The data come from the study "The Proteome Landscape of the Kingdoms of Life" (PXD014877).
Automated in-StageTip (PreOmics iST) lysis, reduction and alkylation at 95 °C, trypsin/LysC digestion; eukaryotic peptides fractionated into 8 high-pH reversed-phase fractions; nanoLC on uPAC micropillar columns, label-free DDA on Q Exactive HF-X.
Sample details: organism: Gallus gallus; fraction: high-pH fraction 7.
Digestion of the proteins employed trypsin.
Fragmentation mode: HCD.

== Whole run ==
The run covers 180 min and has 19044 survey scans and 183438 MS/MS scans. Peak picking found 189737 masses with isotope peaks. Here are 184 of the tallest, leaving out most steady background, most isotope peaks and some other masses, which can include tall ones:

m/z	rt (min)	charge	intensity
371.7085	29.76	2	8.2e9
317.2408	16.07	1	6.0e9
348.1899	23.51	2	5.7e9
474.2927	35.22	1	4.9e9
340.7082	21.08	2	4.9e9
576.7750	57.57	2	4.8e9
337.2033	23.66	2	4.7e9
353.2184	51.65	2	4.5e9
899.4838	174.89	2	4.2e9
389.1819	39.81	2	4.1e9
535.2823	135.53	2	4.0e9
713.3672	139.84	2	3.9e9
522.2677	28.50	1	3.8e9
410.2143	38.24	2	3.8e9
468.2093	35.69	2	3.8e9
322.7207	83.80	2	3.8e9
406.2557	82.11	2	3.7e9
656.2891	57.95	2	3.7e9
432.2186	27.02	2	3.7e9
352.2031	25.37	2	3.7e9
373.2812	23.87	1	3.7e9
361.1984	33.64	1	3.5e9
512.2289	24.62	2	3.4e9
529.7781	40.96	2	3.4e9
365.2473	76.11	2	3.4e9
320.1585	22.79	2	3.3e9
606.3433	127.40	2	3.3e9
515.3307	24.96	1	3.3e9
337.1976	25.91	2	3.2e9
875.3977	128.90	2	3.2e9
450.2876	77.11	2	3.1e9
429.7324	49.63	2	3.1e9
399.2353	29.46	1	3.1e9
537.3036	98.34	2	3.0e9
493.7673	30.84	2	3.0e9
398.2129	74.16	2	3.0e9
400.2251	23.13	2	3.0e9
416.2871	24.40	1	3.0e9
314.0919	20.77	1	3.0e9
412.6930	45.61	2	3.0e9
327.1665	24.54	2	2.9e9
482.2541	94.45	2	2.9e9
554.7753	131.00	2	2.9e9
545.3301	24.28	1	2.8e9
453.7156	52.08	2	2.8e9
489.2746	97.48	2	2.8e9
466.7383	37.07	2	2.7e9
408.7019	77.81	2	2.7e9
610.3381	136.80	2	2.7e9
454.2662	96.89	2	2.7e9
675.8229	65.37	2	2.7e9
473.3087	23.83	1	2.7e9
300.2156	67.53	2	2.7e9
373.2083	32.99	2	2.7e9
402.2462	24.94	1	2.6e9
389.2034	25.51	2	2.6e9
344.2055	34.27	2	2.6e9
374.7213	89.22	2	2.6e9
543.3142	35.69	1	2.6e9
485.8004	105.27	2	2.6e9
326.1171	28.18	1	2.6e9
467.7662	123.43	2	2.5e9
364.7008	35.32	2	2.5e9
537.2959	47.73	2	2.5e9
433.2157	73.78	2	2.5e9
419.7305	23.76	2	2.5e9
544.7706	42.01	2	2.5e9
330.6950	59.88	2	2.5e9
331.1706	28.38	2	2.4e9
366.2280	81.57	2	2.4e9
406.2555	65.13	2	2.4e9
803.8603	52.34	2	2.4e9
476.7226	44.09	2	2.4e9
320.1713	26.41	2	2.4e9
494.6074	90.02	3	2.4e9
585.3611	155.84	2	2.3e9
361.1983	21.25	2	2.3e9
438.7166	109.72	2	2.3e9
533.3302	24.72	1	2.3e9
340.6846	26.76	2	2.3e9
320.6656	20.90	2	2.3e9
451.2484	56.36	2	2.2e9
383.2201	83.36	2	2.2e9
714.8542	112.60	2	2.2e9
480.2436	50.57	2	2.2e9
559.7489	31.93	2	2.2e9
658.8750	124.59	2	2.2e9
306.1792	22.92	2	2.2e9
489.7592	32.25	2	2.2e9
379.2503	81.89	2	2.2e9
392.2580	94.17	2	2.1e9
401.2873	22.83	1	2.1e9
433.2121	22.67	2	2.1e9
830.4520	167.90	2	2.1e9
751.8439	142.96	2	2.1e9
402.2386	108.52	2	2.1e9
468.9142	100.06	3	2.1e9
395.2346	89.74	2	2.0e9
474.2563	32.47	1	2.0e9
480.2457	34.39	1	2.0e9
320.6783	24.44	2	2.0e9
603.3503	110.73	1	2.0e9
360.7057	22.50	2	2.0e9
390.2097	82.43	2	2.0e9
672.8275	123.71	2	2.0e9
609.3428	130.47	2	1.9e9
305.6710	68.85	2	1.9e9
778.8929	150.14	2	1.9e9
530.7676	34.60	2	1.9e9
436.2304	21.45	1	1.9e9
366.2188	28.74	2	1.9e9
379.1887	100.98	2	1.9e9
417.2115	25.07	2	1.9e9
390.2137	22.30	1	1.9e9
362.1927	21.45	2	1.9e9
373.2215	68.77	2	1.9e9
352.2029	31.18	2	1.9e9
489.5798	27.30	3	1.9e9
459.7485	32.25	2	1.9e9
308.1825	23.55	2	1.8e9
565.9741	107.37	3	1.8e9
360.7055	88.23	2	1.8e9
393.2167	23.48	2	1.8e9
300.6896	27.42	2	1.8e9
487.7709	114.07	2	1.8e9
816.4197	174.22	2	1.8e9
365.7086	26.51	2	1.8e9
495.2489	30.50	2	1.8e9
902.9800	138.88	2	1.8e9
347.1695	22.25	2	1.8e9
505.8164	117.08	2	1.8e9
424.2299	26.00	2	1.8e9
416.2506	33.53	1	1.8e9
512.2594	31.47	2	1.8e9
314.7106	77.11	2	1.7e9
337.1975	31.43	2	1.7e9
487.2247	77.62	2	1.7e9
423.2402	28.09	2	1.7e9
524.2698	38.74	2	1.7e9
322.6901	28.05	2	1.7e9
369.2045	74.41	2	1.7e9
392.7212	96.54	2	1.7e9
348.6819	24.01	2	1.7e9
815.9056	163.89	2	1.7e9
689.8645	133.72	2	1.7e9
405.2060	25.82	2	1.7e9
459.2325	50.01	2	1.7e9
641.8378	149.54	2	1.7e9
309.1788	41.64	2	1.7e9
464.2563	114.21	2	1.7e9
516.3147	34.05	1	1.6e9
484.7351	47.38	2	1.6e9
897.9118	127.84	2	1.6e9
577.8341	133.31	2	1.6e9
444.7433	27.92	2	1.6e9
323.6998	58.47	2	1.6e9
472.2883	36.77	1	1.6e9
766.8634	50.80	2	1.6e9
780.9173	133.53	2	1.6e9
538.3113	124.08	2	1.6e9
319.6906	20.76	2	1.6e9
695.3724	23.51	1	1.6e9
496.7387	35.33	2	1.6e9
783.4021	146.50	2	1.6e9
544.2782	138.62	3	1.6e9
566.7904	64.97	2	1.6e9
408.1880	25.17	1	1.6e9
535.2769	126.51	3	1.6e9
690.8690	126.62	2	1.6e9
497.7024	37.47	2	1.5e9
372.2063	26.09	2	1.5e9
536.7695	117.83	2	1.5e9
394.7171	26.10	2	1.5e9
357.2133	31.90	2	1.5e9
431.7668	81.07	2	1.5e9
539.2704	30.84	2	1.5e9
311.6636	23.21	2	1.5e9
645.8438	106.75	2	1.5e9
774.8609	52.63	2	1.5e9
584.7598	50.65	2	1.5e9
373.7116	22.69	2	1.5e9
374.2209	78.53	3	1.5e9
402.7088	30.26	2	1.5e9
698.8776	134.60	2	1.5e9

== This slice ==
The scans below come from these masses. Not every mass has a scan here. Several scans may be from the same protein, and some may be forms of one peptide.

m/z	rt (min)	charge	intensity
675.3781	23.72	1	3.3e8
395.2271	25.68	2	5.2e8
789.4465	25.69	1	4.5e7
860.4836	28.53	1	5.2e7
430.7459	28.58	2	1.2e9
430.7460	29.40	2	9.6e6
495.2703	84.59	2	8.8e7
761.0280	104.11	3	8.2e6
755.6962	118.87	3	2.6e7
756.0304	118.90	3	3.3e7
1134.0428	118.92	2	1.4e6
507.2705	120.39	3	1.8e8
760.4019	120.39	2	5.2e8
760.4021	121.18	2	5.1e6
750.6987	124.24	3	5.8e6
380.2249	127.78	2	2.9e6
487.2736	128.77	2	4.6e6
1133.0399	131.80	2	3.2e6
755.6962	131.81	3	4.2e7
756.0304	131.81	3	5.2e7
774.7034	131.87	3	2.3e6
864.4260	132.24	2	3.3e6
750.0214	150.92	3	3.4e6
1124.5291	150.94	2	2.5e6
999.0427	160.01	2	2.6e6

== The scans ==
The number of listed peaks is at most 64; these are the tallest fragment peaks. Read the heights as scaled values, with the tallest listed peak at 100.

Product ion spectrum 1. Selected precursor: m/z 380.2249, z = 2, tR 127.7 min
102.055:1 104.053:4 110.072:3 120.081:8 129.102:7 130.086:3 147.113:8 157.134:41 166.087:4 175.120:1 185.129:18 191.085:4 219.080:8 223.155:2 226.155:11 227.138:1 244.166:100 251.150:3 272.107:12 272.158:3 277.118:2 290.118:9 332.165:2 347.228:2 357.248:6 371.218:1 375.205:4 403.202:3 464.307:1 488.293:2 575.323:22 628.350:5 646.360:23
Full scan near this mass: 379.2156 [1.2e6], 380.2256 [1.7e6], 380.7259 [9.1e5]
Leading candidate: LASMIPK (confidence 0.99)
What each peak is: 104.053 = M immonium; 129.102 = y(1)-H2O; 130.086 = y(1)-NH3; 147.113 = y(1); 157.134 = a(2); 185.129 = b(2); 191.085 = int. SM-CO; 219.080 = int. SM; 226.155 = y(2)-H2O; 227.138 = y(2)-NH3; 244.166 = y(2); 272.107 = int. ASM-H2O; 272.158 = b(3); 290.118 = int. ASM; 332.165 = int. SMI; 357.248 = y(3); 371.218 = prec-H2O(2+); 375.205 = a(4); 403.202 = b(4); 488.293 = y(4); 575.323 = y(5); 628.350 = y(6)-H2O; 646.360 = y(6)

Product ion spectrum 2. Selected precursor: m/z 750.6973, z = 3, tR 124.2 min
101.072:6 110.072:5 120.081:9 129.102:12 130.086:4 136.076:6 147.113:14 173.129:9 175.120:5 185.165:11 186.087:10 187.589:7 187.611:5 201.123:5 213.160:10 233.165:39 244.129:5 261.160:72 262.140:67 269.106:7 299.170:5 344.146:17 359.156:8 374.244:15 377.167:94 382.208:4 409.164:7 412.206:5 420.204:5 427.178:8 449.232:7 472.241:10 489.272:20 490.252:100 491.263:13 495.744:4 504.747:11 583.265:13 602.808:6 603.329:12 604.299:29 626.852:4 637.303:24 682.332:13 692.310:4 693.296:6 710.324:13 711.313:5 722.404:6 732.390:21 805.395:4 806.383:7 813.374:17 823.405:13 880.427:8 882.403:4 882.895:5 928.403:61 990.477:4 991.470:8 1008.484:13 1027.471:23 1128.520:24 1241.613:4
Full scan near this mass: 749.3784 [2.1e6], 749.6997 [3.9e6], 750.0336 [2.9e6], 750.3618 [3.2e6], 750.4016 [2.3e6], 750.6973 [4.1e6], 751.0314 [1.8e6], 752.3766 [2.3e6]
Leading candidate: QQHGSTAIGQITVDMVYGGMR as its M+1 isotope (confidence 0.99)
What each peak is: 101.072 = a(1); 110.072 = H immonium; 136.076 = Y immonium; 175.120 = y(1); 299.170 = int. IGQ; 412.206 = b(8)(2+); 420.204 = y(4); 495.744 = b(10)-H2O(2+); 504.747 = b(10)(2+); 583.265 = y(5); 602.808 = b(12)-H2O(2+); 682.332 = y(6); 692.310 = b(7)-H2O; 693.296 = b(7)-NH3; 710.324 = b(7); 805.395 = b(8)-H2O; 806.383 = b(8)-NH3; 813.374 = y(7); 823.405 = b(8); 880.427 = b(9); 928.403 = y(8); 990.477 = b(10)-H2O; 1008.484 = b(10); 1027.471 = y(9); 1128.520 = y(10); 1241.613 = y(11)

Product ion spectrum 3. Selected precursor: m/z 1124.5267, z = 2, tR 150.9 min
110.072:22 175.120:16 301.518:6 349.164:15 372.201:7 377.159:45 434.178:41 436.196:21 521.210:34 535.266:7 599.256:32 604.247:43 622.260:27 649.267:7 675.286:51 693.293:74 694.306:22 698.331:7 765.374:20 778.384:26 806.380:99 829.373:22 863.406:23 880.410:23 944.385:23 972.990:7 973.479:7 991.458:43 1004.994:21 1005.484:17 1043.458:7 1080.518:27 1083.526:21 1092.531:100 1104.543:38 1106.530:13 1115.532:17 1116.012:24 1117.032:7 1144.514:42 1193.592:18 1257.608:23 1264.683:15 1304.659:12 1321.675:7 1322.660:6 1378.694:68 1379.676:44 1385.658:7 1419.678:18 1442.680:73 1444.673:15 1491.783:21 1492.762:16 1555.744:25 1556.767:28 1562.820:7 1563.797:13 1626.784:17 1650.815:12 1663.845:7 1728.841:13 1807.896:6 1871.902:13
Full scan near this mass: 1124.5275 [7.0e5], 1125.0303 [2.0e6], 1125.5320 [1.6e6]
Leading candidate: (-17.03)-QQHGSTAIGQITVDMVYGGM(+15.99)R (confidence 0.99)
What each peak is: 110.072 = H immonium; 175.120 = y(1); 349.164 = a(3); 372.201 = y(4)-CH4SO; 377.159 = b(3); 434.178 = b(4); 436.196 = y(4); 521.210 = b(5); 535.266 = y(5)-CH4SO; 599.256 = y(5); 604.247 = b(6)-H2O; 622.260 = b(6); 675.286 = b(7)-H2O; 693.293 = b(7); 698.331 = y(6); 765.374 = y(7)-CH4SO; 778.384 = y(14)(2+); 806.380 = b(8); 829.373 = y(7); 863.406 = b(9); 944.385 = y(8); 972.990 = y(19)-CH4SO(2+); 991.458 = b(10); 1004.994 = y(19)(2+); 1043.458 = y(9); 1080.518 = y(10)-CH4SO; 1092.531 = prec-CH4SO(2+); 1104.543 = b(11); 1115.532 = prec-H2O(2+); 1116.012 = prec-NH3(2+); 1144.514 = y(10); 1193.592 = y(11)-CH4SO; 1257.608 = y(11); 1304.659 = b(13); 1385.658 = y(12); 1419.678 = b(14); 1442.680 = y(13); 1555.744 = y(14); 1626.784 = y(15); 1663.845 = y(16)-CH4SO; 1807.896 = y(18)-CH4SO; 1871.902 = y(18)

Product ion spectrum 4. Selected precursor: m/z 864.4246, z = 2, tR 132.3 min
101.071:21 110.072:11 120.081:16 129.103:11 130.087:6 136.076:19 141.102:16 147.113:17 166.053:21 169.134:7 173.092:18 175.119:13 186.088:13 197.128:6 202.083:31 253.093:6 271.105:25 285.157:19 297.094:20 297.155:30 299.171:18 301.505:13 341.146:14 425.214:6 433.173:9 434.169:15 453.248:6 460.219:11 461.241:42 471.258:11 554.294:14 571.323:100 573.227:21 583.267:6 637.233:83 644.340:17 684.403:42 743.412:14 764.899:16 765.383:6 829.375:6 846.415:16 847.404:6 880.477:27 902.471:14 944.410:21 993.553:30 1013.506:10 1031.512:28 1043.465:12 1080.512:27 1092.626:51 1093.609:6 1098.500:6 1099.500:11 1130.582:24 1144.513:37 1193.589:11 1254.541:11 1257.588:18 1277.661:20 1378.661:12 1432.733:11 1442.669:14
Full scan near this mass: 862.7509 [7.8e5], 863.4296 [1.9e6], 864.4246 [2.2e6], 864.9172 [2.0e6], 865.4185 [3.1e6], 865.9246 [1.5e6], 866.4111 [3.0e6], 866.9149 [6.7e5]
Relative to scan 3, this peptide measures about 520.20 Da lighter. Shared peaks include that scan's y(1), y(7), y(9), y(10), y(11) and y(13). Moved by the same mass: that scan's b(7) to 173.092 (b(2) here), b(10) to 471.258 (b(5) here).
Leading candidate: TAIGQITVDM(+15.99)VYGGMR (confidence 0.90)
What each peak is: 101.071 = Q immonium; 136.076 = Y immonium; 173.092 = b(2); 175.119 = y(1); 453.248 = b(5)-H2O; 471.258 = b(5); 583.267 = y(5); 829.375 = y(7); 944.410 = y(8); 1043.465 = y(9); 1080.512 = y(10)-CH4SO; 1144.513 = y(10); 1257.588 = y(11); 1442.669 = y(13)

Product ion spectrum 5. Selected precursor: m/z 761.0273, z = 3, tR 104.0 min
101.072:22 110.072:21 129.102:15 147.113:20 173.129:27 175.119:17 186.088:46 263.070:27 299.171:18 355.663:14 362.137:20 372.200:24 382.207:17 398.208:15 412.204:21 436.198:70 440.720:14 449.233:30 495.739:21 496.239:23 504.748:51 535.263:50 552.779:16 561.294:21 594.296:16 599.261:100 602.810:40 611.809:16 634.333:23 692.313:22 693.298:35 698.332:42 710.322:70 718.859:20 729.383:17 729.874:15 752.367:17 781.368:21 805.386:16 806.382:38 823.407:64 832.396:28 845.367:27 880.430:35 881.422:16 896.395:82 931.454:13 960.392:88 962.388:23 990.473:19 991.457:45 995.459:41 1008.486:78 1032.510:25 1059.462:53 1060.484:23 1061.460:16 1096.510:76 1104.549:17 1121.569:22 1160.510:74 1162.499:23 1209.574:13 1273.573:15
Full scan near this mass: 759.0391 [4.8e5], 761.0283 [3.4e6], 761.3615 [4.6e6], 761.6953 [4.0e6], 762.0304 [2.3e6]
Relative to scan 3, this peptide measures about 33.02 Da heavier. Shared peaks include that scan's y(1), y(4), y(5) and y(6).
Leading candidate: QQHGSTAIGQITVDM(+15.99)VYGGM(+15.99)R (confidence 0.99)
What each peak is: 101.072 = a(1); 110.072 = H immonium; 175.119 = y(1); 186.088 = int. GQ; 263.070 = int. DM(+15.99); 299.171 = int. IGQ; 355.663 = b(7)(2+); 362.137 = int. VDM(+15.99); 372.200 = y(4)-CH4SO; 412.204 = b(8)(2+); 436.198 = y(4); 440.720 = b(9)(2+); 495.739 = b(10)-H2O(2+); 496.239 = b(10)-NH3(2+); 504.748 = b(10)(2+); 535.263 = y(5)-CH4SO; 552.779 = b(11)-NH3(2+); 561.294 = b(11)(2+); 599.261 = y(5); 602.810 = b(12)-H2O(2+); 611.809 = b(12)(2+); 634.333 = y(6)-CH4SO; 692.313 = b(7)-H2O; 693.298 = b(7)-NH3; 698.332 = y(6); 710.322 = b(7); 718.859 = b(14)(2+); 781.368 = y(7)-CH4SO; 805.386 = b(8)-H2O; 806.382 = b(8)-NH3; 823.407 = b(8); 845.367 = y(7); 880.430 = b(9); 896.395 = y(8)-CH4SO; 960.392 = y(8); 990.473 = b(10)-H2O; 991.457 = b(10)-NH3; 995.459 = y(9)-CH4SO; 1008.486 = b(10); 1059.462 = y(9); 1096.510 = y(10)-CH4SO; 1104.549 = b(11)-NH3; 1121.569 = b(11); 1160.510 = y(10)

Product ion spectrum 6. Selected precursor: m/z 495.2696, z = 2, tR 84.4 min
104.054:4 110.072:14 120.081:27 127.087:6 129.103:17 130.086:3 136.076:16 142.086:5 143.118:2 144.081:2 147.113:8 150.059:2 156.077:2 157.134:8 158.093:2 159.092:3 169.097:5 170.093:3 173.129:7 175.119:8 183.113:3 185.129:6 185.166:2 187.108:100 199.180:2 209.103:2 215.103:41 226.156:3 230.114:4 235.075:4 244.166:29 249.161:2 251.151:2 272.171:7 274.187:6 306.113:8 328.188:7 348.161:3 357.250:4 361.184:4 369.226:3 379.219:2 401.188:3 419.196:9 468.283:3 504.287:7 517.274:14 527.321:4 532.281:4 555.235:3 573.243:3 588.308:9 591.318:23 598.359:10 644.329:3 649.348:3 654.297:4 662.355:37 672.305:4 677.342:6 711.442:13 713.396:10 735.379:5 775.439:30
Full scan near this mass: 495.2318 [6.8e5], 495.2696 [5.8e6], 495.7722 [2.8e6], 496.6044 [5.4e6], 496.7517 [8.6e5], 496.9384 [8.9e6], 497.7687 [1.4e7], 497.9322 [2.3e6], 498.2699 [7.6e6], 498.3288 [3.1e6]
Relative to scan 1, this peptide measures about 230.09 Da heavier. Shared peaks include that scan's y(1), y(2) and y(3).
Leading candidate: DVLASM(+15.99)IPK (confidence 0.99)
What each peak is: 104.054 = M immonium; 129.103 = y(1)-H2O; 130.086 = y(1)-NH3; 147.113 = y(1); 157.134 = int. LA-CO; 185.129 = int. LA; 187.108 = a(2); 215.103 = b(2); 226.156 = y(2)-H2O; 235.075 = int. SM(+15.99); 244.166 = y(2); 306.113 = int. ASM(+15.99); 328.188 = b(3); 348.161 = int. SM(+15.99)I; 357.250 = y(3); 379.219 = y(7)-H2O(2+); 419.196 = int. LASM(+15.99); 504.287 = y(4); 527.321 = y(5)-CH4SO; 591.318 = y(5); 598.359 = y(6)-CH4SO; 662.355 = y(6); 711.442 = y(7)-CH4SO; 775.439 = y(7)

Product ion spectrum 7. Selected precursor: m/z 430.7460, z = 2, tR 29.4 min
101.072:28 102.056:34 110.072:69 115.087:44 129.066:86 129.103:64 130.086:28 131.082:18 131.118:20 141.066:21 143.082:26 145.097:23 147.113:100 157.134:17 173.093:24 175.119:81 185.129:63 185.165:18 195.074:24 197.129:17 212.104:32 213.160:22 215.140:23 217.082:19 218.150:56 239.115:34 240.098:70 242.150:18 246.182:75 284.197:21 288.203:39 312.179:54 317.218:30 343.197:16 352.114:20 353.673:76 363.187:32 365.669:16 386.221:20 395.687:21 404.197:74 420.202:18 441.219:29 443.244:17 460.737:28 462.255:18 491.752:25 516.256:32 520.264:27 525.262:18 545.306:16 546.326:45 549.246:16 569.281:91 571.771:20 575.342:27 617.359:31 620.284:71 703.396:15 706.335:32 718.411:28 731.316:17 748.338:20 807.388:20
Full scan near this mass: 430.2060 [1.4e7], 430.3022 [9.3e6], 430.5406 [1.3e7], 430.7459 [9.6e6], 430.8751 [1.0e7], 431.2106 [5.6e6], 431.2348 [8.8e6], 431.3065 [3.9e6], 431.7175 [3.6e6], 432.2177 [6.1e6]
Leading candidate: AATAATNLK (confidence 0.75) / another sequence or form (confidence 0.25)
What each peak is: 115.087 = a(2); 129.103 = y(1)-H2O; 130.086 = y(1)-NH3; 143.082 = b(2); 147.113 = y(1); 386.221 = y(8)-H2O(2+); 546.326 = y(5); 617.359 = y(6); 718.411 = y(7)

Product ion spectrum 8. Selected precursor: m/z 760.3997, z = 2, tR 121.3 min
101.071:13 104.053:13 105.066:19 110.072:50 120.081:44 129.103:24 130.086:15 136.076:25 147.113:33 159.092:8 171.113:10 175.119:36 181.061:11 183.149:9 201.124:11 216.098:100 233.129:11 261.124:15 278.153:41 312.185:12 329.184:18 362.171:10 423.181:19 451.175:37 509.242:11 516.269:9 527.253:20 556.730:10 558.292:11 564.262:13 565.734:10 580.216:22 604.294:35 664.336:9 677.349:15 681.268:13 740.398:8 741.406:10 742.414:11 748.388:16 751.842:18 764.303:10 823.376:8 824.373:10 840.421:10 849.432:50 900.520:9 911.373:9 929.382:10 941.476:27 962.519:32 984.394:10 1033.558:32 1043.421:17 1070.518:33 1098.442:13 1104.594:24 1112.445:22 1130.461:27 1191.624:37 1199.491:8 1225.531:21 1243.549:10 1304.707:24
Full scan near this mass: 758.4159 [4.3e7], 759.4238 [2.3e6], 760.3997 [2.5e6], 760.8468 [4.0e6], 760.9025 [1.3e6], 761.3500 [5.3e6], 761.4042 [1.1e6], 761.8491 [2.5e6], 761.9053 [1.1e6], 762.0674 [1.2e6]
Leading candidate: SQLSAAITALNSESK (confidence 0.99)
What each peak is: 101.071 = Q immonium; 129.103 = y(1)-H2O; 130.086 = y(1)-NH3; 147.113 = y(1); 216.098 = b(2); 329.184 = b(3); 558.292 = b(6); 564.262 = y(5); 677.349 = y(6); 748.388 = y(7); 849.432 = y(8); 962.519 = y(9); 1033.558 = y(10); 1104.594 = y(11); 1191.624 = y(12); 1304.707 = y(13)

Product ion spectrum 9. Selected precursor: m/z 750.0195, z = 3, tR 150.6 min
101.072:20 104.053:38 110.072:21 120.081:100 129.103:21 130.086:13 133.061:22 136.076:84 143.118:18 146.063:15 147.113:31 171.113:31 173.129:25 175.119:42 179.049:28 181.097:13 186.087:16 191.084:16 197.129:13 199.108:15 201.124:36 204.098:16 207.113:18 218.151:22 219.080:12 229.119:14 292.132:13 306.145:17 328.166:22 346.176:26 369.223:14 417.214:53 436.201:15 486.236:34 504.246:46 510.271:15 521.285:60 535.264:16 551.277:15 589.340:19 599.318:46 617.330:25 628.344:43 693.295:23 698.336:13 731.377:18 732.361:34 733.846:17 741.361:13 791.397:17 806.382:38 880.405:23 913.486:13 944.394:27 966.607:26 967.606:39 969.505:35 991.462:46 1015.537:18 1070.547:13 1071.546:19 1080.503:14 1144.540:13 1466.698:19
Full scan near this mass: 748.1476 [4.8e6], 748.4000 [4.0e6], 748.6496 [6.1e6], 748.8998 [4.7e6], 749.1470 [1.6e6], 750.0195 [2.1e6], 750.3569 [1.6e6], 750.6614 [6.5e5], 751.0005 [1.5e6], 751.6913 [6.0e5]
The same neutral mass as scan 3, in a different charge state and at about the same time. Recurring here: that scan's b(7), b(8), b(10), y(1), y(4), y(6) and y(8).
Leading candidate: (-17.03)-QQHGSTAIGQITVDMVYGGM(+15.99)R (confidence 0.90)
What each peak is: 101.072 = Q immonium; 104.053 = M immonium; 110.072 = H immonium; 136.076 = Y immonium; 175.119 = y(1); 436.201 = y(4); 535.264 = y(5)-CH4SO; 693.295 = b(7); 698.336 = y(6); 806.382 = b(8); 880.405 = y(8)-CH4SO; 944.394 = y(8); 991.462 = b(10)

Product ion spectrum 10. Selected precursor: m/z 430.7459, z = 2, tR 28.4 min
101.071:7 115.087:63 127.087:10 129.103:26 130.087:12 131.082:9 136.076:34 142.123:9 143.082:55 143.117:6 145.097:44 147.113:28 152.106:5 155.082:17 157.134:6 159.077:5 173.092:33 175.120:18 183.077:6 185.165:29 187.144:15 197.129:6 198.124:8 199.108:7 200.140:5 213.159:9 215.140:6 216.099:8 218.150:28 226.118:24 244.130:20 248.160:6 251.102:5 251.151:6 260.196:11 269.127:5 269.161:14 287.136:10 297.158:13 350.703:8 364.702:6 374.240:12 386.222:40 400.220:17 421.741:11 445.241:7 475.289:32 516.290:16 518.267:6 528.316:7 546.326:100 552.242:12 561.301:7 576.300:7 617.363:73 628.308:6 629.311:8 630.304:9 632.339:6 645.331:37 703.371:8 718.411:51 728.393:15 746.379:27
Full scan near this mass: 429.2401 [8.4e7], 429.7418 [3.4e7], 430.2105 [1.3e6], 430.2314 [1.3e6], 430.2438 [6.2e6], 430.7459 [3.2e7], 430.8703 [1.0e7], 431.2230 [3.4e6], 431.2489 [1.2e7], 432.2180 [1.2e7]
Leading candidate: AATAATNLK (confidence 0.99)
What each peak is: 115.087 = a(2); 129.103 = y(1)-H2O; 130.087 = y(1)-NH3; 143.082 = b(2); 145.097 = int. AT-CO; 147.113 = y(1); 155.082 = int. AT-H2O; 173.092 = int. AT; 216.099 = int. TN; 226.118 = b(3)-H2O; 244.130 = b(3); 260.196 = y(2); 269.127 = int. ATN-H2O; 287.136 = int. ATN; 297.158 = b(4)-H2O; 350.703 = y(7)-H2O(2+); 374.240 = y(3); 386.222 = y(8)-H2O(2+); 400.220 = int. ATNL; 421.741 = prec-H2O(2+); 475.289 = y(4); 528.316 = y(5)-H2O; 546.326 = y(5); 617.363 = y(6); 718.411 = y(7)

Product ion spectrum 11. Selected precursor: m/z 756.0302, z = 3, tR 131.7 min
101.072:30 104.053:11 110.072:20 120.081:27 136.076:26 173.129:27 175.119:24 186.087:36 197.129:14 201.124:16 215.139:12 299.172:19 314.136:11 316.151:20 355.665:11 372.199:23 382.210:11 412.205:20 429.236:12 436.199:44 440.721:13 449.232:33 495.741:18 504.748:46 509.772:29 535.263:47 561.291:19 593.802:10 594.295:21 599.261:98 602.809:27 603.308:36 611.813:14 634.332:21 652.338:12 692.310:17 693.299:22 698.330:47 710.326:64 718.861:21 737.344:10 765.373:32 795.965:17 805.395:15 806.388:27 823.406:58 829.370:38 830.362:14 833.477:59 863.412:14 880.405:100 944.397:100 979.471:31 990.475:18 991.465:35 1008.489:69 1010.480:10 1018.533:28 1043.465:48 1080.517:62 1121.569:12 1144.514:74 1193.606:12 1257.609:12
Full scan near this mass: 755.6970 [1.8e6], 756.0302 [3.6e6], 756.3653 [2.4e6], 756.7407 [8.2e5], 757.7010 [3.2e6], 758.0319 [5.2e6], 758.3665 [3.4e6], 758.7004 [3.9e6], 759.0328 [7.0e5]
Leading candidate: QQHGSTAIGQITVDMVYGGM(+15.99)R as its M+1 isotope (confidence 0.99)
What each peak is: 101.072 = a(1); 104.053 = M immonium; 110.072 = H immonium; 136.076 = Y immonium; 173.129 = int. TV-CO; 175.119 = y(1); 186.087 = int. GQ; 197.129 = int. IT-H2O; 201.124 = int. TV; 215.139 = int. IT; 299.172 = int. IGQ; 316.151 = int. TVD; 355.665 = b(7)(2+); 372.199 = y(4)-CH4SO; 412.205 = b(8)(2+); 429.236 = int. ITVD; 436.199 = y(4); 440.721 = b(9)(2+); 495.741 = b(10)-H2O(2+); 504.748 = b(10)(2+); 535.263 = y(5)-CH4SO; 561.291 = b(11)(2+); 599.261 = y(5); 602.809 = b(12)-H2O(2+); 603.308 = b(12)-H2O(2+)+i; 611.813 = b(12)(2+); 634.332 = y(6)-CH4SO; 652.338 = b(13)-H2O(2+); 692.310 = b(7)-H2O; 693.299 = b(7)-NH3; 698.330 = y(6); 710.326 = b(7); 718.861 = b(14)(2+); 765.373 = y(7)-CH4SO; 805.395 = b(8)-H2O; 806.388 = b(8)-NH3; 823.406 = b(8); 829.370 = y(7); 880.405 = y(8)-CH4SO; 944.397 = y(8); 979.471 = y(9)-CH4SO; 990.475 = b(10)-H2O; 991.465 = b(10)-NH3; 1008.489 = b(10); 1043.465 = y(9); 1080.517 = y(10)-CH4SO; 1121.569 = b(11); 1144.514 = y(10); 1193.606 = y(11)-CH4SO; 1257.609 = y(11)

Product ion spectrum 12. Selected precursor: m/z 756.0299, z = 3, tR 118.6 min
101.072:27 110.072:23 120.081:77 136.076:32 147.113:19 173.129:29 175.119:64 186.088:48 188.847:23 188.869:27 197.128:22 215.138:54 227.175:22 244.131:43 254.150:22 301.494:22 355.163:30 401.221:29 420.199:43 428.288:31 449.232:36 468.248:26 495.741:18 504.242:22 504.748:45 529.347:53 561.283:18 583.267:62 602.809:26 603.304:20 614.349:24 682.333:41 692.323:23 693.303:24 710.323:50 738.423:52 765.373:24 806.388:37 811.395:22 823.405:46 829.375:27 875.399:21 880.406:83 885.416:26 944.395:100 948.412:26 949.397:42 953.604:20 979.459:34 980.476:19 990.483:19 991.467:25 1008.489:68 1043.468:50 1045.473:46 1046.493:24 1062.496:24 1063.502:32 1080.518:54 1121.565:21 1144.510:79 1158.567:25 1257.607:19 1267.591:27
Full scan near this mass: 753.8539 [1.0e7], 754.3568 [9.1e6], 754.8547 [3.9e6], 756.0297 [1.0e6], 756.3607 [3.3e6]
Leading candidate: QQHGSTAIGQITVDM(+15.99)VYGGMR as its M+1 isotope (confidence 0.99)
What each peak is: 101.072 = a(1); 110.072 = H immonium; 136.076 = Y immonium; 175.119 = y(1); 186.088 = int. GQ; 197.128 = int. IT-H2O; 215.138 = int. IT; 420.199 = y(4); 495.741 = b(10)-H2O(2+); 504.748 = b(10)(2+); 561.283 = b(11)(2+); 583.267 = y(5); 602.809 = b(12)-H2O(2+); 603.304 = b(12)-NH3(2+); 682.333 = y(6); 692.323 = b(7)-H2O; 693.303 = b(7)-NH3; 710.323 = b(7); 765.373 = y(7)-CH4SO; 806.388 = b(8)-NH3; 823.405 = b(8); 829.375 = y(7); 944.395 = y(8); 980.476 = b(19)(2+); 990.483 = b(10)-H2O; 991.467 = b(10)-NH3; 1008.489 = b(10); 1043.468 = y(9); 1080.518 = y(10)-CH4SO; 1121.565 = b(11); 1144.510 = y(10); 1257.607 = y(11)

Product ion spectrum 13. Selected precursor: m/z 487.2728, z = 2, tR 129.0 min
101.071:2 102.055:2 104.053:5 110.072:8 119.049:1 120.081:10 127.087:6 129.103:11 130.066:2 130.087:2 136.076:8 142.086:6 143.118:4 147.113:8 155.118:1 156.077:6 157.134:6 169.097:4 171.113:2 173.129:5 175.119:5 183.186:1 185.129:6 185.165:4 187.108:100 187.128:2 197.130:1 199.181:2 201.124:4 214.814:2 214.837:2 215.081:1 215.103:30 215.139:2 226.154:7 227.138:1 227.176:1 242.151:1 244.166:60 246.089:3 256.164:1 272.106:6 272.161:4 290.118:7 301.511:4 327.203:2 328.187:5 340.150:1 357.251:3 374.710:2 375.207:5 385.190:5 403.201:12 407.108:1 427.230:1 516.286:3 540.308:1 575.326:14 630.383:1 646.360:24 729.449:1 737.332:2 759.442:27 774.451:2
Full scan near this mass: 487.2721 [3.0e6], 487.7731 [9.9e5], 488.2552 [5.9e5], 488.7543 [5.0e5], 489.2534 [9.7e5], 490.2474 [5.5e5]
Relative to scan 6, this peptide measures about 15.99 Da lighter. Recurring here: scan 6's b(2), b(3), y(1), y(2) and y(3). Moved by the same mass: that scan's y(5) to 575.326, y(6) to 646.360, y(7) to 759.442.
Leading candidate: DVLASMIPK (confidence 0.98)
What each peak is: 104.053 = M immonium; 129.103 = y(1)-H2O; 130.087 = y(1)-NH3; 147.113 = y(1); 157.134 = int. LA-CO; 185.129 = int. LA; 187.108 = a(2); 215.103 = b(2); 226.154 = y(2)-H2O; 227.138 = y(2)-NH3; 244.166 = y(2); 272.106 = int. ASM-H2O; 272.161 = int. LAS; 290.118 = int. ASM; 328.187 = b(3); 357.251 = y(3); 403.201 = int. LASM; 575.326 = y(5); 646.360 = y(6); 759.442 = y(7)

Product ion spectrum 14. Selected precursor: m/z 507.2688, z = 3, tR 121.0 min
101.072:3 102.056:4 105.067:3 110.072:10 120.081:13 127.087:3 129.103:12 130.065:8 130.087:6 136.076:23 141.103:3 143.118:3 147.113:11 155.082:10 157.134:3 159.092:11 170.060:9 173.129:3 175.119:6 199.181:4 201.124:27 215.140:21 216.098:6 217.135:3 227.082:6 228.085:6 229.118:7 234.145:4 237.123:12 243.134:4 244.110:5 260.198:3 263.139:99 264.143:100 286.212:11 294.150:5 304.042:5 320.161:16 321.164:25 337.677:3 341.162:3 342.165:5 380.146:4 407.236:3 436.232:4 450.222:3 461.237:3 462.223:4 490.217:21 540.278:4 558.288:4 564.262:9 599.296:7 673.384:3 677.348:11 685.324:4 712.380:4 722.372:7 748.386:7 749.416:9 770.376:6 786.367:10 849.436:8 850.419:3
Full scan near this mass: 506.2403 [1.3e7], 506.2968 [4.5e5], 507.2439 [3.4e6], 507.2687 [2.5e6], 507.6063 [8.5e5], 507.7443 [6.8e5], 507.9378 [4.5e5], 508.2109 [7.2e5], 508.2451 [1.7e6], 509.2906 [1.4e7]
Same neutral mass as scan 8, in a different charge state and at about the same time. Shared peaks include that scan's b(2), b(6), y(1), y(5), y(6), y(7) and y(8).
Leading candidate: SQLSAAITALNSESK (confidence 0.90)
What each peak is: 101.072 = Q immonium; 102.056 = E immonium; 129.103 = y(1)-H2O; 130.087 = y(1)-NH3; 147.113 = y(1); 216.098 = b(2); 234.145 = y(2); 450.222 = y(4); 540.278 = b(6)-H2O; 558.288 = b(6); 564.262 = y(5); 677.348 = y(6); 748.386 = y(7); 849.436 = y(8)

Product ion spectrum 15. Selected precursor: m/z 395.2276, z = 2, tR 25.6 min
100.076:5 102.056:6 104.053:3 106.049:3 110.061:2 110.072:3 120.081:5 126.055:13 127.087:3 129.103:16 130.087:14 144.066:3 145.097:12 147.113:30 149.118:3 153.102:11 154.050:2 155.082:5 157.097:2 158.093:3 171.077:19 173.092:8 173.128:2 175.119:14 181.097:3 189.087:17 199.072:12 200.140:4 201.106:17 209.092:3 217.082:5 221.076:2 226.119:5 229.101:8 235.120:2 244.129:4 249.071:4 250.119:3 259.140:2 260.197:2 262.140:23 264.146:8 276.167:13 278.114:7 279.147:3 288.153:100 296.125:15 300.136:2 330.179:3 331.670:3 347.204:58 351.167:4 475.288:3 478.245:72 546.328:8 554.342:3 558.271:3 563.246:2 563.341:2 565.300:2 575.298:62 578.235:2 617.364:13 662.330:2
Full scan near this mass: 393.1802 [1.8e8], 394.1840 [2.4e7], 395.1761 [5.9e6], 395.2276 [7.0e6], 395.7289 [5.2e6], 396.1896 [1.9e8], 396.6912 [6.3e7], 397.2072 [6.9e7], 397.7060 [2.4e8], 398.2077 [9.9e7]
Relative to scan 10, the neutral mass is about 71.04 Da lighter. The peaks in common include that scan's y(1), y(2), y(4), y(5) and y(6). Shifted by that mass: that scan's b(3) to 173.092 (b(2) here).
Leading candidate: ATAATNLK (confidence 0.98)
What each peak is: 129.103 = y(1)-H2O; 130.087 = y(1)-NH3; 145.097 = a(2); 147.113 = y(1); 155.082 = b(2)-H2O; 173.092 = b(2); 226.119 = b(3)-H2O; 244.129 = b(3); 260.197 = y(2); 475.288 = y(4); 546.328 = y(5); 617.364 = y(6)

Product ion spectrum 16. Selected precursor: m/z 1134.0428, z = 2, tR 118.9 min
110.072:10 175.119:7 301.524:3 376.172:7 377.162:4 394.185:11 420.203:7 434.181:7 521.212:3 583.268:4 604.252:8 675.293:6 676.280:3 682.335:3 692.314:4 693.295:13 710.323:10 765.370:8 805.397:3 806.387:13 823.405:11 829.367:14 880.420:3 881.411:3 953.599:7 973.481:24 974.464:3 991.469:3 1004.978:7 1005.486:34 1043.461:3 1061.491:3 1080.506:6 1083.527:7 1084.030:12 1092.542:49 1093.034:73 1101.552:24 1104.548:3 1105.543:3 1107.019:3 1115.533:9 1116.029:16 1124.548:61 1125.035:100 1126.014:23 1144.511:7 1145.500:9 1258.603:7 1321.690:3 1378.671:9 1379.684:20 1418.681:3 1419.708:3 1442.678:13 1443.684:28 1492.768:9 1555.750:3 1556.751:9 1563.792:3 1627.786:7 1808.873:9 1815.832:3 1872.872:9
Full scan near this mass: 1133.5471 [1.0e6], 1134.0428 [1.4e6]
Leading candidate: QQHGSTAIGQITVDM(+15.99)VYGGMR as its M+2 isotope (confidence 0.90) / QQHGSTAIGQ(+0.98)ITVDM(+15.99)VYGGMR as its M+1 isotope (confidence 0.10)
The 1 Da shift has two readings: isotope or deamidation.
What each peak is (first sequence): 110.072 = H immonium; 175.119 = y(1); 376.172 = b(3)-H2O; 377.162 = b(3)-NH3; 394.185 = b(3); 420.203 = y(4); 434.181 = b(4)-NH3; 521.212 = b(5)-NH3; 583.268 = y(5); 682.335 = y(6); 692.314 = b(7)-H2O; 693.295 = b(7)-NH3; 710.323 = b(7); 765.370 = y(7)-CH4SO; 805.397 = b(8)-H2O; 806.387 = b(8)-NH3; 823.405 = b(8); 829.367 = y(7); 880.420 = b(9); 991.469 = b(10)-NH3; 1004.978 = y(19)(2+); 1005.486 = y(19)(2+)+i; 1043.461 = y(9); 1104.548 = b(11)-NH3; 1105.543 = b(11)-NH3+i; 1144.511 = y(10); 1321.690 = b(13); 1378.671 = y(13)-CH4SO; 1379.684 = y(13)-CH4SO+i; 1418.681 = b(14)-H2O; 1419.708 = b(14)-NH3; 1442.678 = y(13); 1443.684 = y(13)+i; 1555.750 = y(14); 1556.751 = y(14)+i

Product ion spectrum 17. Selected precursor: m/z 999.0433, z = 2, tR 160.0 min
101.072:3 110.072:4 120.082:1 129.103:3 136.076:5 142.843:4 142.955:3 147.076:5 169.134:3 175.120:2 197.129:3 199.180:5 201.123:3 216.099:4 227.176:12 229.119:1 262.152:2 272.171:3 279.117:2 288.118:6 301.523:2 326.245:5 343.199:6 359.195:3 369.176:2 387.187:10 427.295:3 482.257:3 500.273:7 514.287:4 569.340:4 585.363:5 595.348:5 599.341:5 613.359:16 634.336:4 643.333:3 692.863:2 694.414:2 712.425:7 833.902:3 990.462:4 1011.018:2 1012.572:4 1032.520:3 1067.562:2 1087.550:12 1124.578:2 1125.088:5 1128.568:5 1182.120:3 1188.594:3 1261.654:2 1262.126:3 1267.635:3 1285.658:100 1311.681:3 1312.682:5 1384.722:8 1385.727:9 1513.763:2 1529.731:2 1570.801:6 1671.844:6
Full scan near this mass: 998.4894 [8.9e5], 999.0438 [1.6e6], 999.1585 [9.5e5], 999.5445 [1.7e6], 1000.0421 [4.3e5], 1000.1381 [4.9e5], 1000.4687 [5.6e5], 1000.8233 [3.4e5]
Leading candidate: LLVTGEVPTPEQVSWVSR (confidence 0.99)
What each peak is: 101.072 = Q immonium; 169.134 = int. VP-CO; 175.120 = y(1); 197.129 = int. VP; 199.180 = a(2); 201.123 = int. VT; 227.176 = b(2); 229.119 = int. EV; 262.152 = y(2); 288.118 = int. TGE; 326.245 = b(3); 387.187 = int. VTGE; 427.295 = b(4); 585.363 = a(6); 595.348 = b(6)-H2O; 613.359 = b(6); 634.336 = y(5); 643.333 = y(11)(2+); 692.863 = y(12)(2+); 694.414 = b(7)-H2O; 712.425 = b(7); 1087.550 = y(9); 1188.594 = y(10); 1267.635 = y(11)-H2O; 1285.658 = y(11); 1384.722 = y(12); 1385.727 = y(12)+i; 1513.763 = y(13); 1570.801 = y(14); 1671.844 = y(15)

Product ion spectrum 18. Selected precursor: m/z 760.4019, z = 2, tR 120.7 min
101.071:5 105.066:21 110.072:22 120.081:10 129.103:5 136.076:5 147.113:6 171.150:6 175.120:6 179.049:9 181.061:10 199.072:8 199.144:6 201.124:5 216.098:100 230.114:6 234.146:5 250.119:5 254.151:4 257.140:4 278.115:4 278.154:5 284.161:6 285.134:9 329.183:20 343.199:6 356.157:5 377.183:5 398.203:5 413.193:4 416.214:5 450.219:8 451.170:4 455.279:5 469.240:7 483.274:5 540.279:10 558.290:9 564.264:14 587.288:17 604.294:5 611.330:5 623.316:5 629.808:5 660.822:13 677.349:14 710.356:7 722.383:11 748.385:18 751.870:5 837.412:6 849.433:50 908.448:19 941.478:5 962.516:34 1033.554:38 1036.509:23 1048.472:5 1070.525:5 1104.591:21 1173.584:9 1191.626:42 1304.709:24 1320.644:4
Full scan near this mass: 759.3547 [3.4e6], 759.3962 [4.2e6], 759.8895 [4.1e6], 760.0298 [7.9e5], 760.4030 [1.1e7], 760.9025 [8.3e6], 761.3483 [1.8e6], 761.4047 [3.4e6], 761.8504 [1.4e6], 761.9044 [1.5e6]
The same precursor as scan 8. The peaks in common include scan 8's y(6), y(7), y(8), y(9), y(10), y(11), y(12) and y(13).
Leading candidate: SQLSAAITALNSESK (confidence 0.99)
What each peak is: 101.071 = Q immonium; 129.103 = y(1)-H2O; 147.113 = y(1); 199.072 = b(2)-NH3; 201.124 = int. LS; 216.098 = b(2); 230.114 = int. SAA; 234.146 = y(2); 329.183 = b(3); 343.199 = int. LSAA; 398.203 = b(4)-H2O; 416.214 = b(4); 450.219 = y(4); 469.240 = b(5)-H2O; 540.279 = b(6)-H2O; 558.290 = b(6); 564.264 = y(5); 677.349 = y(6); 748.385 = y(7); 849.433 = y(8); 962.516 = y(9); 1033.554 = y(10); 1104.591 = y(11); 1191.626 = y(12); 1304.709 = y(13)

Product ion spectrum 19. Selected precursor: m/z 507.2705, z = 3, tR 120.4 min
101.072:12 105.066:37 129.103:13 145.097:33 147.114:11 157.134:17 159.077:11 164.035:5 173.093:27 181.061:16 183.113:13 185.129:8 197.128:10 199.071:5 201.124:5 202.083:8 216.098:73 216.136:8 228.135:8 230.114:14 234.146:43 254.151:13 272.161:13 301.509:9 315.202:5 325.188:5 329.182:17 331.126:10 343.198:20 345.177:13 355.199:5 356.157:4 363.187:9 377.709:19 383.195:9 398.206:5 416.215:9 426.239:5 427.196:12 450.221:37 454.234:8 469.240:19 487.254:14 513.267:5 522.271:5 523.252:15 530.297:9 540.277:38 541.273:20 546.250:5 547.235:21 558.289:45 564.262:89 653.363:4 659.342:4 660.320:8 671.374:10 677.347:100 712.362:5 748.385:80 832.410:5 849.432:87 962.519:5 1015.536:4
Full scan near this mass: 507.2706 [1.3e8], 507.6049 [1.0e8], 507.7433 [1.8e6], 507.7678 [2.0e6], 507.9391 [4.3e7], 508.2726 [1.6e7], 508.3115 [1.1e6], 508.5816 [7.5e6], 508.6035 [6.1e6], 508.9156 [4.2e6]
Same neutral mass as scan 18, in a different charge state and at about the same time. Recurring here: scan 18's y(1), y(2), y(4), y(5), y(6), y(7), y(8) and y(9).
Leading candidate: SQLSAAITALNSESK (confidence 0.99)
What each peak is: 101.072 = Q immonium; 129.103 = y(1)-H2O; 147.114 = y(1); 157.134 = int. AI-CO; 159.077 = int. SA; 173.093 = y(3)-H2O(2+); 183.113 = int. LS-H2O; 185.129 = int. AI; 199.071 = b(2)-NH3; 201.124 = int. LS; 202.083 = int. NS; 216.098 = b(2); 216.136 = y(2)-H2O; 228.135 = int. LN; 230.114 = int. SAA; 234.146 = y(2); 254.151 = int. LSA-H2O; 272.161 = int. LSA; 329.182 = b(3); 331.126 = int. NSE; 343.198 = int. LSAA; 345.177 = y(3)-H2O; 363.187 = y(3); 398.206 = b(4)-H2O; 416.215 = b(4); 450.221 = y(4); 469.240 = b(5)-H2O; 487.254 = b(5); 530.297 = a(6); 540.277 = b(6)-H2O; 546.250 = y(5)-H2O; 547.235 = y(5)-NH3; 558.289 = b(6); 564.262 = y(5); 653.363 = b(7)-H2O; 659.342 = y(6)-H2O; 660.320 = y(6)-NH3; 671.374 = b(7); 677.347 = y(6); 748.385 = y(7); 832.410 = y(8)-NH3; 849.432 = y(8); 962.519 = y(9); 1015.536 = y(10)-H2O

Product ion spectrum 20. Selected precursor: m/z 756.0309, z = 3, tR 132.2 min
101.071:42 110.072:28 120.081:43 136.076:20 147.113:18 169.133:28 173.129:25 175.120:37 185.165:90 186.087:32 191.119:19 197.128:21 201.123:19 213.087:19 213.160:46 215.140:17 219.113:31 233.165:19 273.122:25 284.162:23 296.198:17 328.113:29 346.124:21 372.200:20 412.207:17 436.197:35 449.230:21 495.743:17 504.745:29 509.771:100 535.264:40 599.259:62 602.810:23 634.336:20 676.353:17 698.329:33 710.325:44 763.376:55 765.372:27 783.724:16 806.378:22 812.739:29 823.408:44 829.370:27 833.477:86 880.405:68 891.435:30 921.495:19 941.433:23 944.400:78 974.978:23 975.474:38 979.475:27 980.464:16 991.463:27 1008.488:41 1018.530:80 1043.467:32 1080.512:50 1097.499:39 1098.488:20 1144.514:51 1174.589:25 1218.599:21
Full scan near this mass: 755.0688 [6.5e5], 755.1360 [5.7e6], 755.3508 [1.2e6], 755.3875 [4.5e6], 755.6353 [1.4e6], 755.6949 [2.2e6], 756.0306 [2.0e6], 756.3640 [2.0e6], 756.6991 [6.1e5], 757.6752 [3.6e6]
Leading candidate: QQHGSTAIGQITVDMVYGGM(+15.99)R as its M+1 isotope (confidence 0.99)
What each peak is: 101.071 = a(1); 110.072 = H immonium; 136.076 = Y immonium; 175.120 = y(1); 372.200 = y(4)-CH4SO; 412.207 = b(8)(2+); 436.197 = y(4); 495.743 = b(10)-H2O(2+); 504.745 = b(10)(2+); 535.264 = y(5)-CH4SO; 599.259 = y(5); 602.810 = b(12)-H2O(2+); 634.336 = y(6)-CH4SO; 698.329 = y(6); 710.325 = b(7); 765.372 = y(7)-CH4SO; 806.378 = b(8)-NH3; 823.408 = b(8); 829.370 = y(7); 880.405 = y(8)-CH4SO; 944.400 = y(8); 979.475 = y(9)-CH4SO; 991.463 = b(10)-NH3; 1008.488 = b(10); 1043.467 = y(9); 1080.512 = y(10)-CH4SO; 1144.514 = y(10)

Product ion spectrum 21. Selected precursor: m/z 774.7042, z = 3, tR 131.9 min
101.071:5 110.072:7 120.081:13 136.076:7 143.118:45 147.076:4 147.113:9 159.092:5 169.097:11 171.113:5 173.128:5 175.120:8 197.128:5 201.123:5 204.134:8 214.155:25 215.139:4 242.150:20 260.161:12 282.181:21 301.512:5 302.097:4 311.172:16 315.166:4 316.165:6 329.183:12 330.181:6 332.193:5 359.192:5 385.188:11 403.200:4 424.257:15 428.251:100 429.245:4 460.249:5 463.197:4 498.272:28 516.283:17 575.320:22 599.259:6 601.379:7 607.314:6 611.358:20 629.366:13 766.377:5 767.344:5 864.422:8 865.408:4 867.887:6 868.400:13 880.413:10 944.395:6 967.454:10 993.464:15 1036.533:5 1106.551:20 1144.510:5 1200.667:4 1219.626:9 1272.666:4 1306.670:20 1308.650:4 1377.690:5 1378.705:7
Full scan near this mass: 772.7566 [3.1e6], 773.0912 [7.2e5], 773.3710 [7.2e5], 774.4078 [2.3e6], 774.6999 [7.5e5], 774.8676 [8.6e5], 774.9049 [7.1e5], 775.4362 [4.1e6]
Leading candidate: QQH(+57.02)GSTAIGQITVDMVYGGM(+15.99)R (confidence 0.25) / (+57.02)-QQHGSTAIGQITVDMVYGGM(+15.99)R (confidence 0.15) / another sequence or form (confidence 0.60)
The peaks do not settle the modification site.
What each peak is (first sequence): 101.071 = a(1); 110.072 = H immonium; 136.076 = Y immonium; 175.120 = y(1); 599.259 = y(5); 767.344 = b(7); 864.422 = y(16)(2+); 944.395 = y(8); 1144.510 = y(10); 1378.705 = b(13)

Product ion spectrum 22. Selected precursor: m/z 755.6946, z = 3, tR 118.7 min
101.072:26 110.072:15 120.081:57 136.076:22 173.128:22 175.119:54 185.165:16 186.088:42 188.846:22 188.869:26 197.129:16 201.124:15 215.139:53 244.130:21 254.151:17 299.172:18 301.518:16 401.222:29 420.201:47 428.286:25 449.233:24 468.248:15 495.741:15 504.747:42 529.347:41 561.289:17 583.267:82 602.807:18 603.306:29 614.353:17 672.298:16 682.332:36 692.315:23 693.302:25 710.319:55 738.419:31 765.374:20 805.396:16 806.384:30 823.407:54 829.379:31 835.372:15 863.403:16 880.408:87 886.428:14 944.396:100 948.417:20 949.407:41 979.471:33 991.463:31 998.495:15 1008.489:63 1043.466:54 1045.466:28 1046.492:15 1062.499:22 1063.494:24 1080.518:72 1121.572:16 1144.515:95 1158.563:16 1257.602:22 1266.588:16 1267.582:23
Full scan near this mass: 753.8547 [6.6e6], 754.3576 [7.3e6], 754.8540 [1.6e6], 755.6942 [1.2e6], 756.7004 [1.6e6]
Relative to scan 5, this peptide measures about 16.00 Da lighter. Shared peaks include scan 5's b(7), b(8), b(10), b(10)(2+), b(11), b(11)(2+) and y(1). Shifted by that mass: scan 5's y(4) to 420.201, y(5) to 583.267, y(6) to 682.332, y(8) to 944.396, y(9) to 1043.466.
Leading candidate: QQHGSTAIGQITVDM(+15.99)VYGGMR (confidence 0.99)
What each peak is: 101.072 = a(1); 110.072 = H immonium; 136.076 = Y immonium; 173.128 = int. TV-CO; 175.119 = y(1); 186.088 = int. GQ; 197.129 = int. IT-H2O; 201.124 = int. TV; 215.139 = int. IT; 299.172 = int. IGQ; 420.201 = y(4); 495.741 = b(10)-H2O(2+); 504.747 = b(10)(2+); 561.289 = b(11)(2+); 583.267 = y(5); 602.807 = b(12)-H2O(2+); 603.306 = b(12)-NH3(2+); 682.332 = y(6); 692.315 = b(7)-H2O; 693.302 = b(7)-NH3; 710.319 = b(7); 765.374 = y(7)-CH4SO; 805.396 = b(8)-H2O; 806.384 = b(8)-NH3; 823.407 = b(8); 863.403 = b(9)-NH3; 944.396 = y(8); 979.471 = y(9)-CH4SO; 991.463 = b(10)-NH3; 1008.489 = b(10); 1043.466 = y(9); 1080.518 = y(10)-CH4SO; 1121.572 = b(11); 1144.515 = y(10); 1257.602 = y(11)

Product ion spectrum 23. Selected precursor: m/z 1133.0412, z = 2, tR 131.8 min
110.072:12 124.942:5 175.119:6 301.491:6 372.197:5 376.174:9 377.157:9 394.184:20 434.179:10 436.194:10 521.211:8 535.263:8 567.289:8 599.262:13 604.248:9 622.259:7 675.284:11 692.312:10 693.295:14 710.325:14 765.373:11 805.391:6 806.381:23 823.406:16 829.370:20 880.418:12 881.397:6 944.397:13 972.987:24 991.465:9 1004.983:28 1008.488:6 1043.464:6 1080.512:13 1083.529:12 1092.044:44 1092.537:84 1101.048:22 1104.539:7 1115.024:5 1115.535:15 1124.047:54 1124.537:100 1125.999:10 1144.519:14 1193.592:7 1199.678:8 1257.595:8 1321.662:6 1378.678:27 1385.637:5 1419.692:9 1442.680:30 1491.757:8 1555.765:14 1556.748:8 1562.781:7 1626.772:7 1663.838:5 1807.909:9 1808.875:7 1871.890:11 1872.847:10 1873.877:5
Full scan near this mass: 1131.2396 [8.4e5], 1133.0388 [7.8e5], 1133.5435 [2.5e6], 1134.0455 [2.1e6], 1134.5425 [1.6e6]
Same neutral mass as scan 22, at another charge, but 13 min later. A modification may sit on another residue here, which would move the fragments between the two sites. The peaks in common include that scan's b(7), b(8), b(10), y(1), y(8), y(9), y(10) and y(11).
Leading candidate: QQHGSTAIGQITVDMVYGGM(+15.99)R (confidence 0.99)
What each peak is: 110.072 = H immonium; 175.119 = y(1); 372.197 = y(4)-CH4SO; 376.174 = b(3)-H2O; 377.157 = b(3)-NH3; 394.184 = b(3); 434.179 = b(4)-NH3; 436.194 = y(4); 521.211 = b(5)-NH3; 535.263 = y(5)-CH4SO; 599.262 = y(5); 622.259 = b(6)-NH3; 692.312 = b(7)-H2O; 693.295 = b(7)-NH3; 710.325 = b(7); 765.373 = y(7)-CH4SO; 805.391 = b(8)-H2O; 806.381 = b(8)-NH3; 823.406 = b(8); 829.370 = y(7); 880.418 = b(9); 944.397 = y(8); 972.987 = y(19)-CH4SO(2+); 991.465 = b(10)-NH3; 1004.983 = y(19)(2+); 1008.488 = b(10); 1043.464 = y(9); 1080.512 = y(10)-CH4SO; 1101.048 = prec-CH4SO(2+); 1104.539 = b(11)-NH3; 1124.047 = prec-H2O(2+); 1124.537 = prec-NH3(2+); 1144.519 = y(10); 1193.592 = y(11)-CH4SO; 1257.595 = y(11); 1321.662 = y(12)-CH4SO; 1378.678 = y(13)-CH4SO; 1419.692 = b(14)-NH3; 1442.680 = y(13); 1491.757 = y(14)-CH4SO; 1555.765 = y(14); 1663.838 = y(16)-CH4SO; 1807.909 = y(18)-CH4SO; 1871.890 = y(18)

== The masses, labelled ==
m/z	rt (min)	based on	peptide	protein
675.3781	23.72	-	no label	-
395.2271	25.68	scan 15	ATAATNLK	Citrate synthase (A0A8V1A0Y3)
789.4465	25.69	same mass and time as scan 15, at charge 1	ATAATNLK	Citrate synthase (A0A8V1A0Y3)
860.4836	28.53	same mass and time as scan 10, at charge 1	AATAATNLK	Citrate synthase (A0A8V1A0Y3)
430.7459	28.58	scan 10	AATAATNLK	Citrate synthase (A0A8V1A0Y3)
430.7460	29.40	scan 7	AATAATNLK (uncertain)	Citrate synthase (A0A8V1A0Y3), if the peptide is right
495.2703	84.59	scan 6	DVLASM(+15.99)IPK	Citrate synthase (A0A8V1A0Y3)
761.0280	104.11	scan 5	QQHGSTAIGQITVDM(+15.99)VYGGM(+15.99)R	Citrate synthase (A0A8V1A0Y3)
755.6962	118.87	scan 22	QQHGSTAIGQITVDM(+15.99)VYGGMR	Citrate synthase (A0A8V1A0Y3)
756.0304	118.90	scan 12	QQHGSTAIGQITVDM(+15.99)VYGGMR as its M+1 isotope	Citrate synthase (A0A8V1A0Y3)
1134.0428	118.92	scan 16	QQHGSTAIGQITVDM(+15.99)VYGGMR as its M+2 isotope	Citrate synthase (A0A8V1A0Y3)
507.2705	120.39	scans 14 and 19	SQLSAAITALNSESK	Citrate synthase (A0A8V1A0Y3)
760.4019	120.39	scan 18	SQLSAAITALNSESK	Citrate synthase (A0A8V1A0Y3)
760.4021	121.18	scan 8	SQLSAAITALNSESK	Citrate synthase (A0A8V1A0Y3)
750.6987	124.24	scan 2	QQHGSTAIGQITVDMVYGGMR as its M+1 isotope	Citrate synthase (A0A8V1A0Y3)
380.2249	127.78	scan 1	LASMIPK	Citrate synthase (A0A8V1A0Y3)
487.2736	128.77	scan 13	DVLASMIPK	Citrate synthase (A0A8V1A0Y3)
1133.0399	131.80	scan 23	QQHGSTAIGQITVDMVYGGM(+15.99)R	Citrate synthase (A0A8V1A0Y3)
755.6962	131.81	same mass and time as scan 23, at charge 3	QQHGSTAIGQITVDMVYGGM(+15.99)R	Citrate synthase (A0A8V1A0Y3)
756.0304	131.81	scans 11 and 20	QQHGSTAIGQITVDMVYGGM(+15.99)R as its M+1 isotope	Citrate synthase (A0A8V1A0Y3)
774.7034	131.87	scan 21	QQH(+57.02)GSTAIGQITVDMVYGGM(+15.99)R (only a guess)	Citrate synthase (A0A8V1A0Y3), if the peptide is right
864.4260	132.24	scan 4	TAIGQITVDM(+15.99)VYGGMR	Citrate synthase (A0A8V1A0Y3)
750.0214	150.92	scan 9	(-17.03)-QQHGSTAIGQITVDMVYGGM(+15.99)R	Citrate synthase (A0A8V1A0Y3)
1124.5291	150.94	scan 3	(-17.03)-QQHGSTAIGQITVDMVYGGM(+15.99)R	Citrate synthase (A0A8V1A0Y3)
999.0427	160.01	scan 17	LLVTGEVPTPEQVSWVSR	Citrate synthase (A0A8V1A0Y3)

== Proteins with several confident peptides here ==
- Scans 1, 2, 3, 4, 5, 6, 8, 9, 10, 11, 12, 13, 14, 15, 16, 17, 18, 19, 20, 22 and 23: 8 peptides of Citrate synthase (CS, A0A8V1A0Y3). These scans cover residues 30-47, 57-77, 126-143 and 170-184 of its 511 residues. Scans 7 and 21 may belong here too.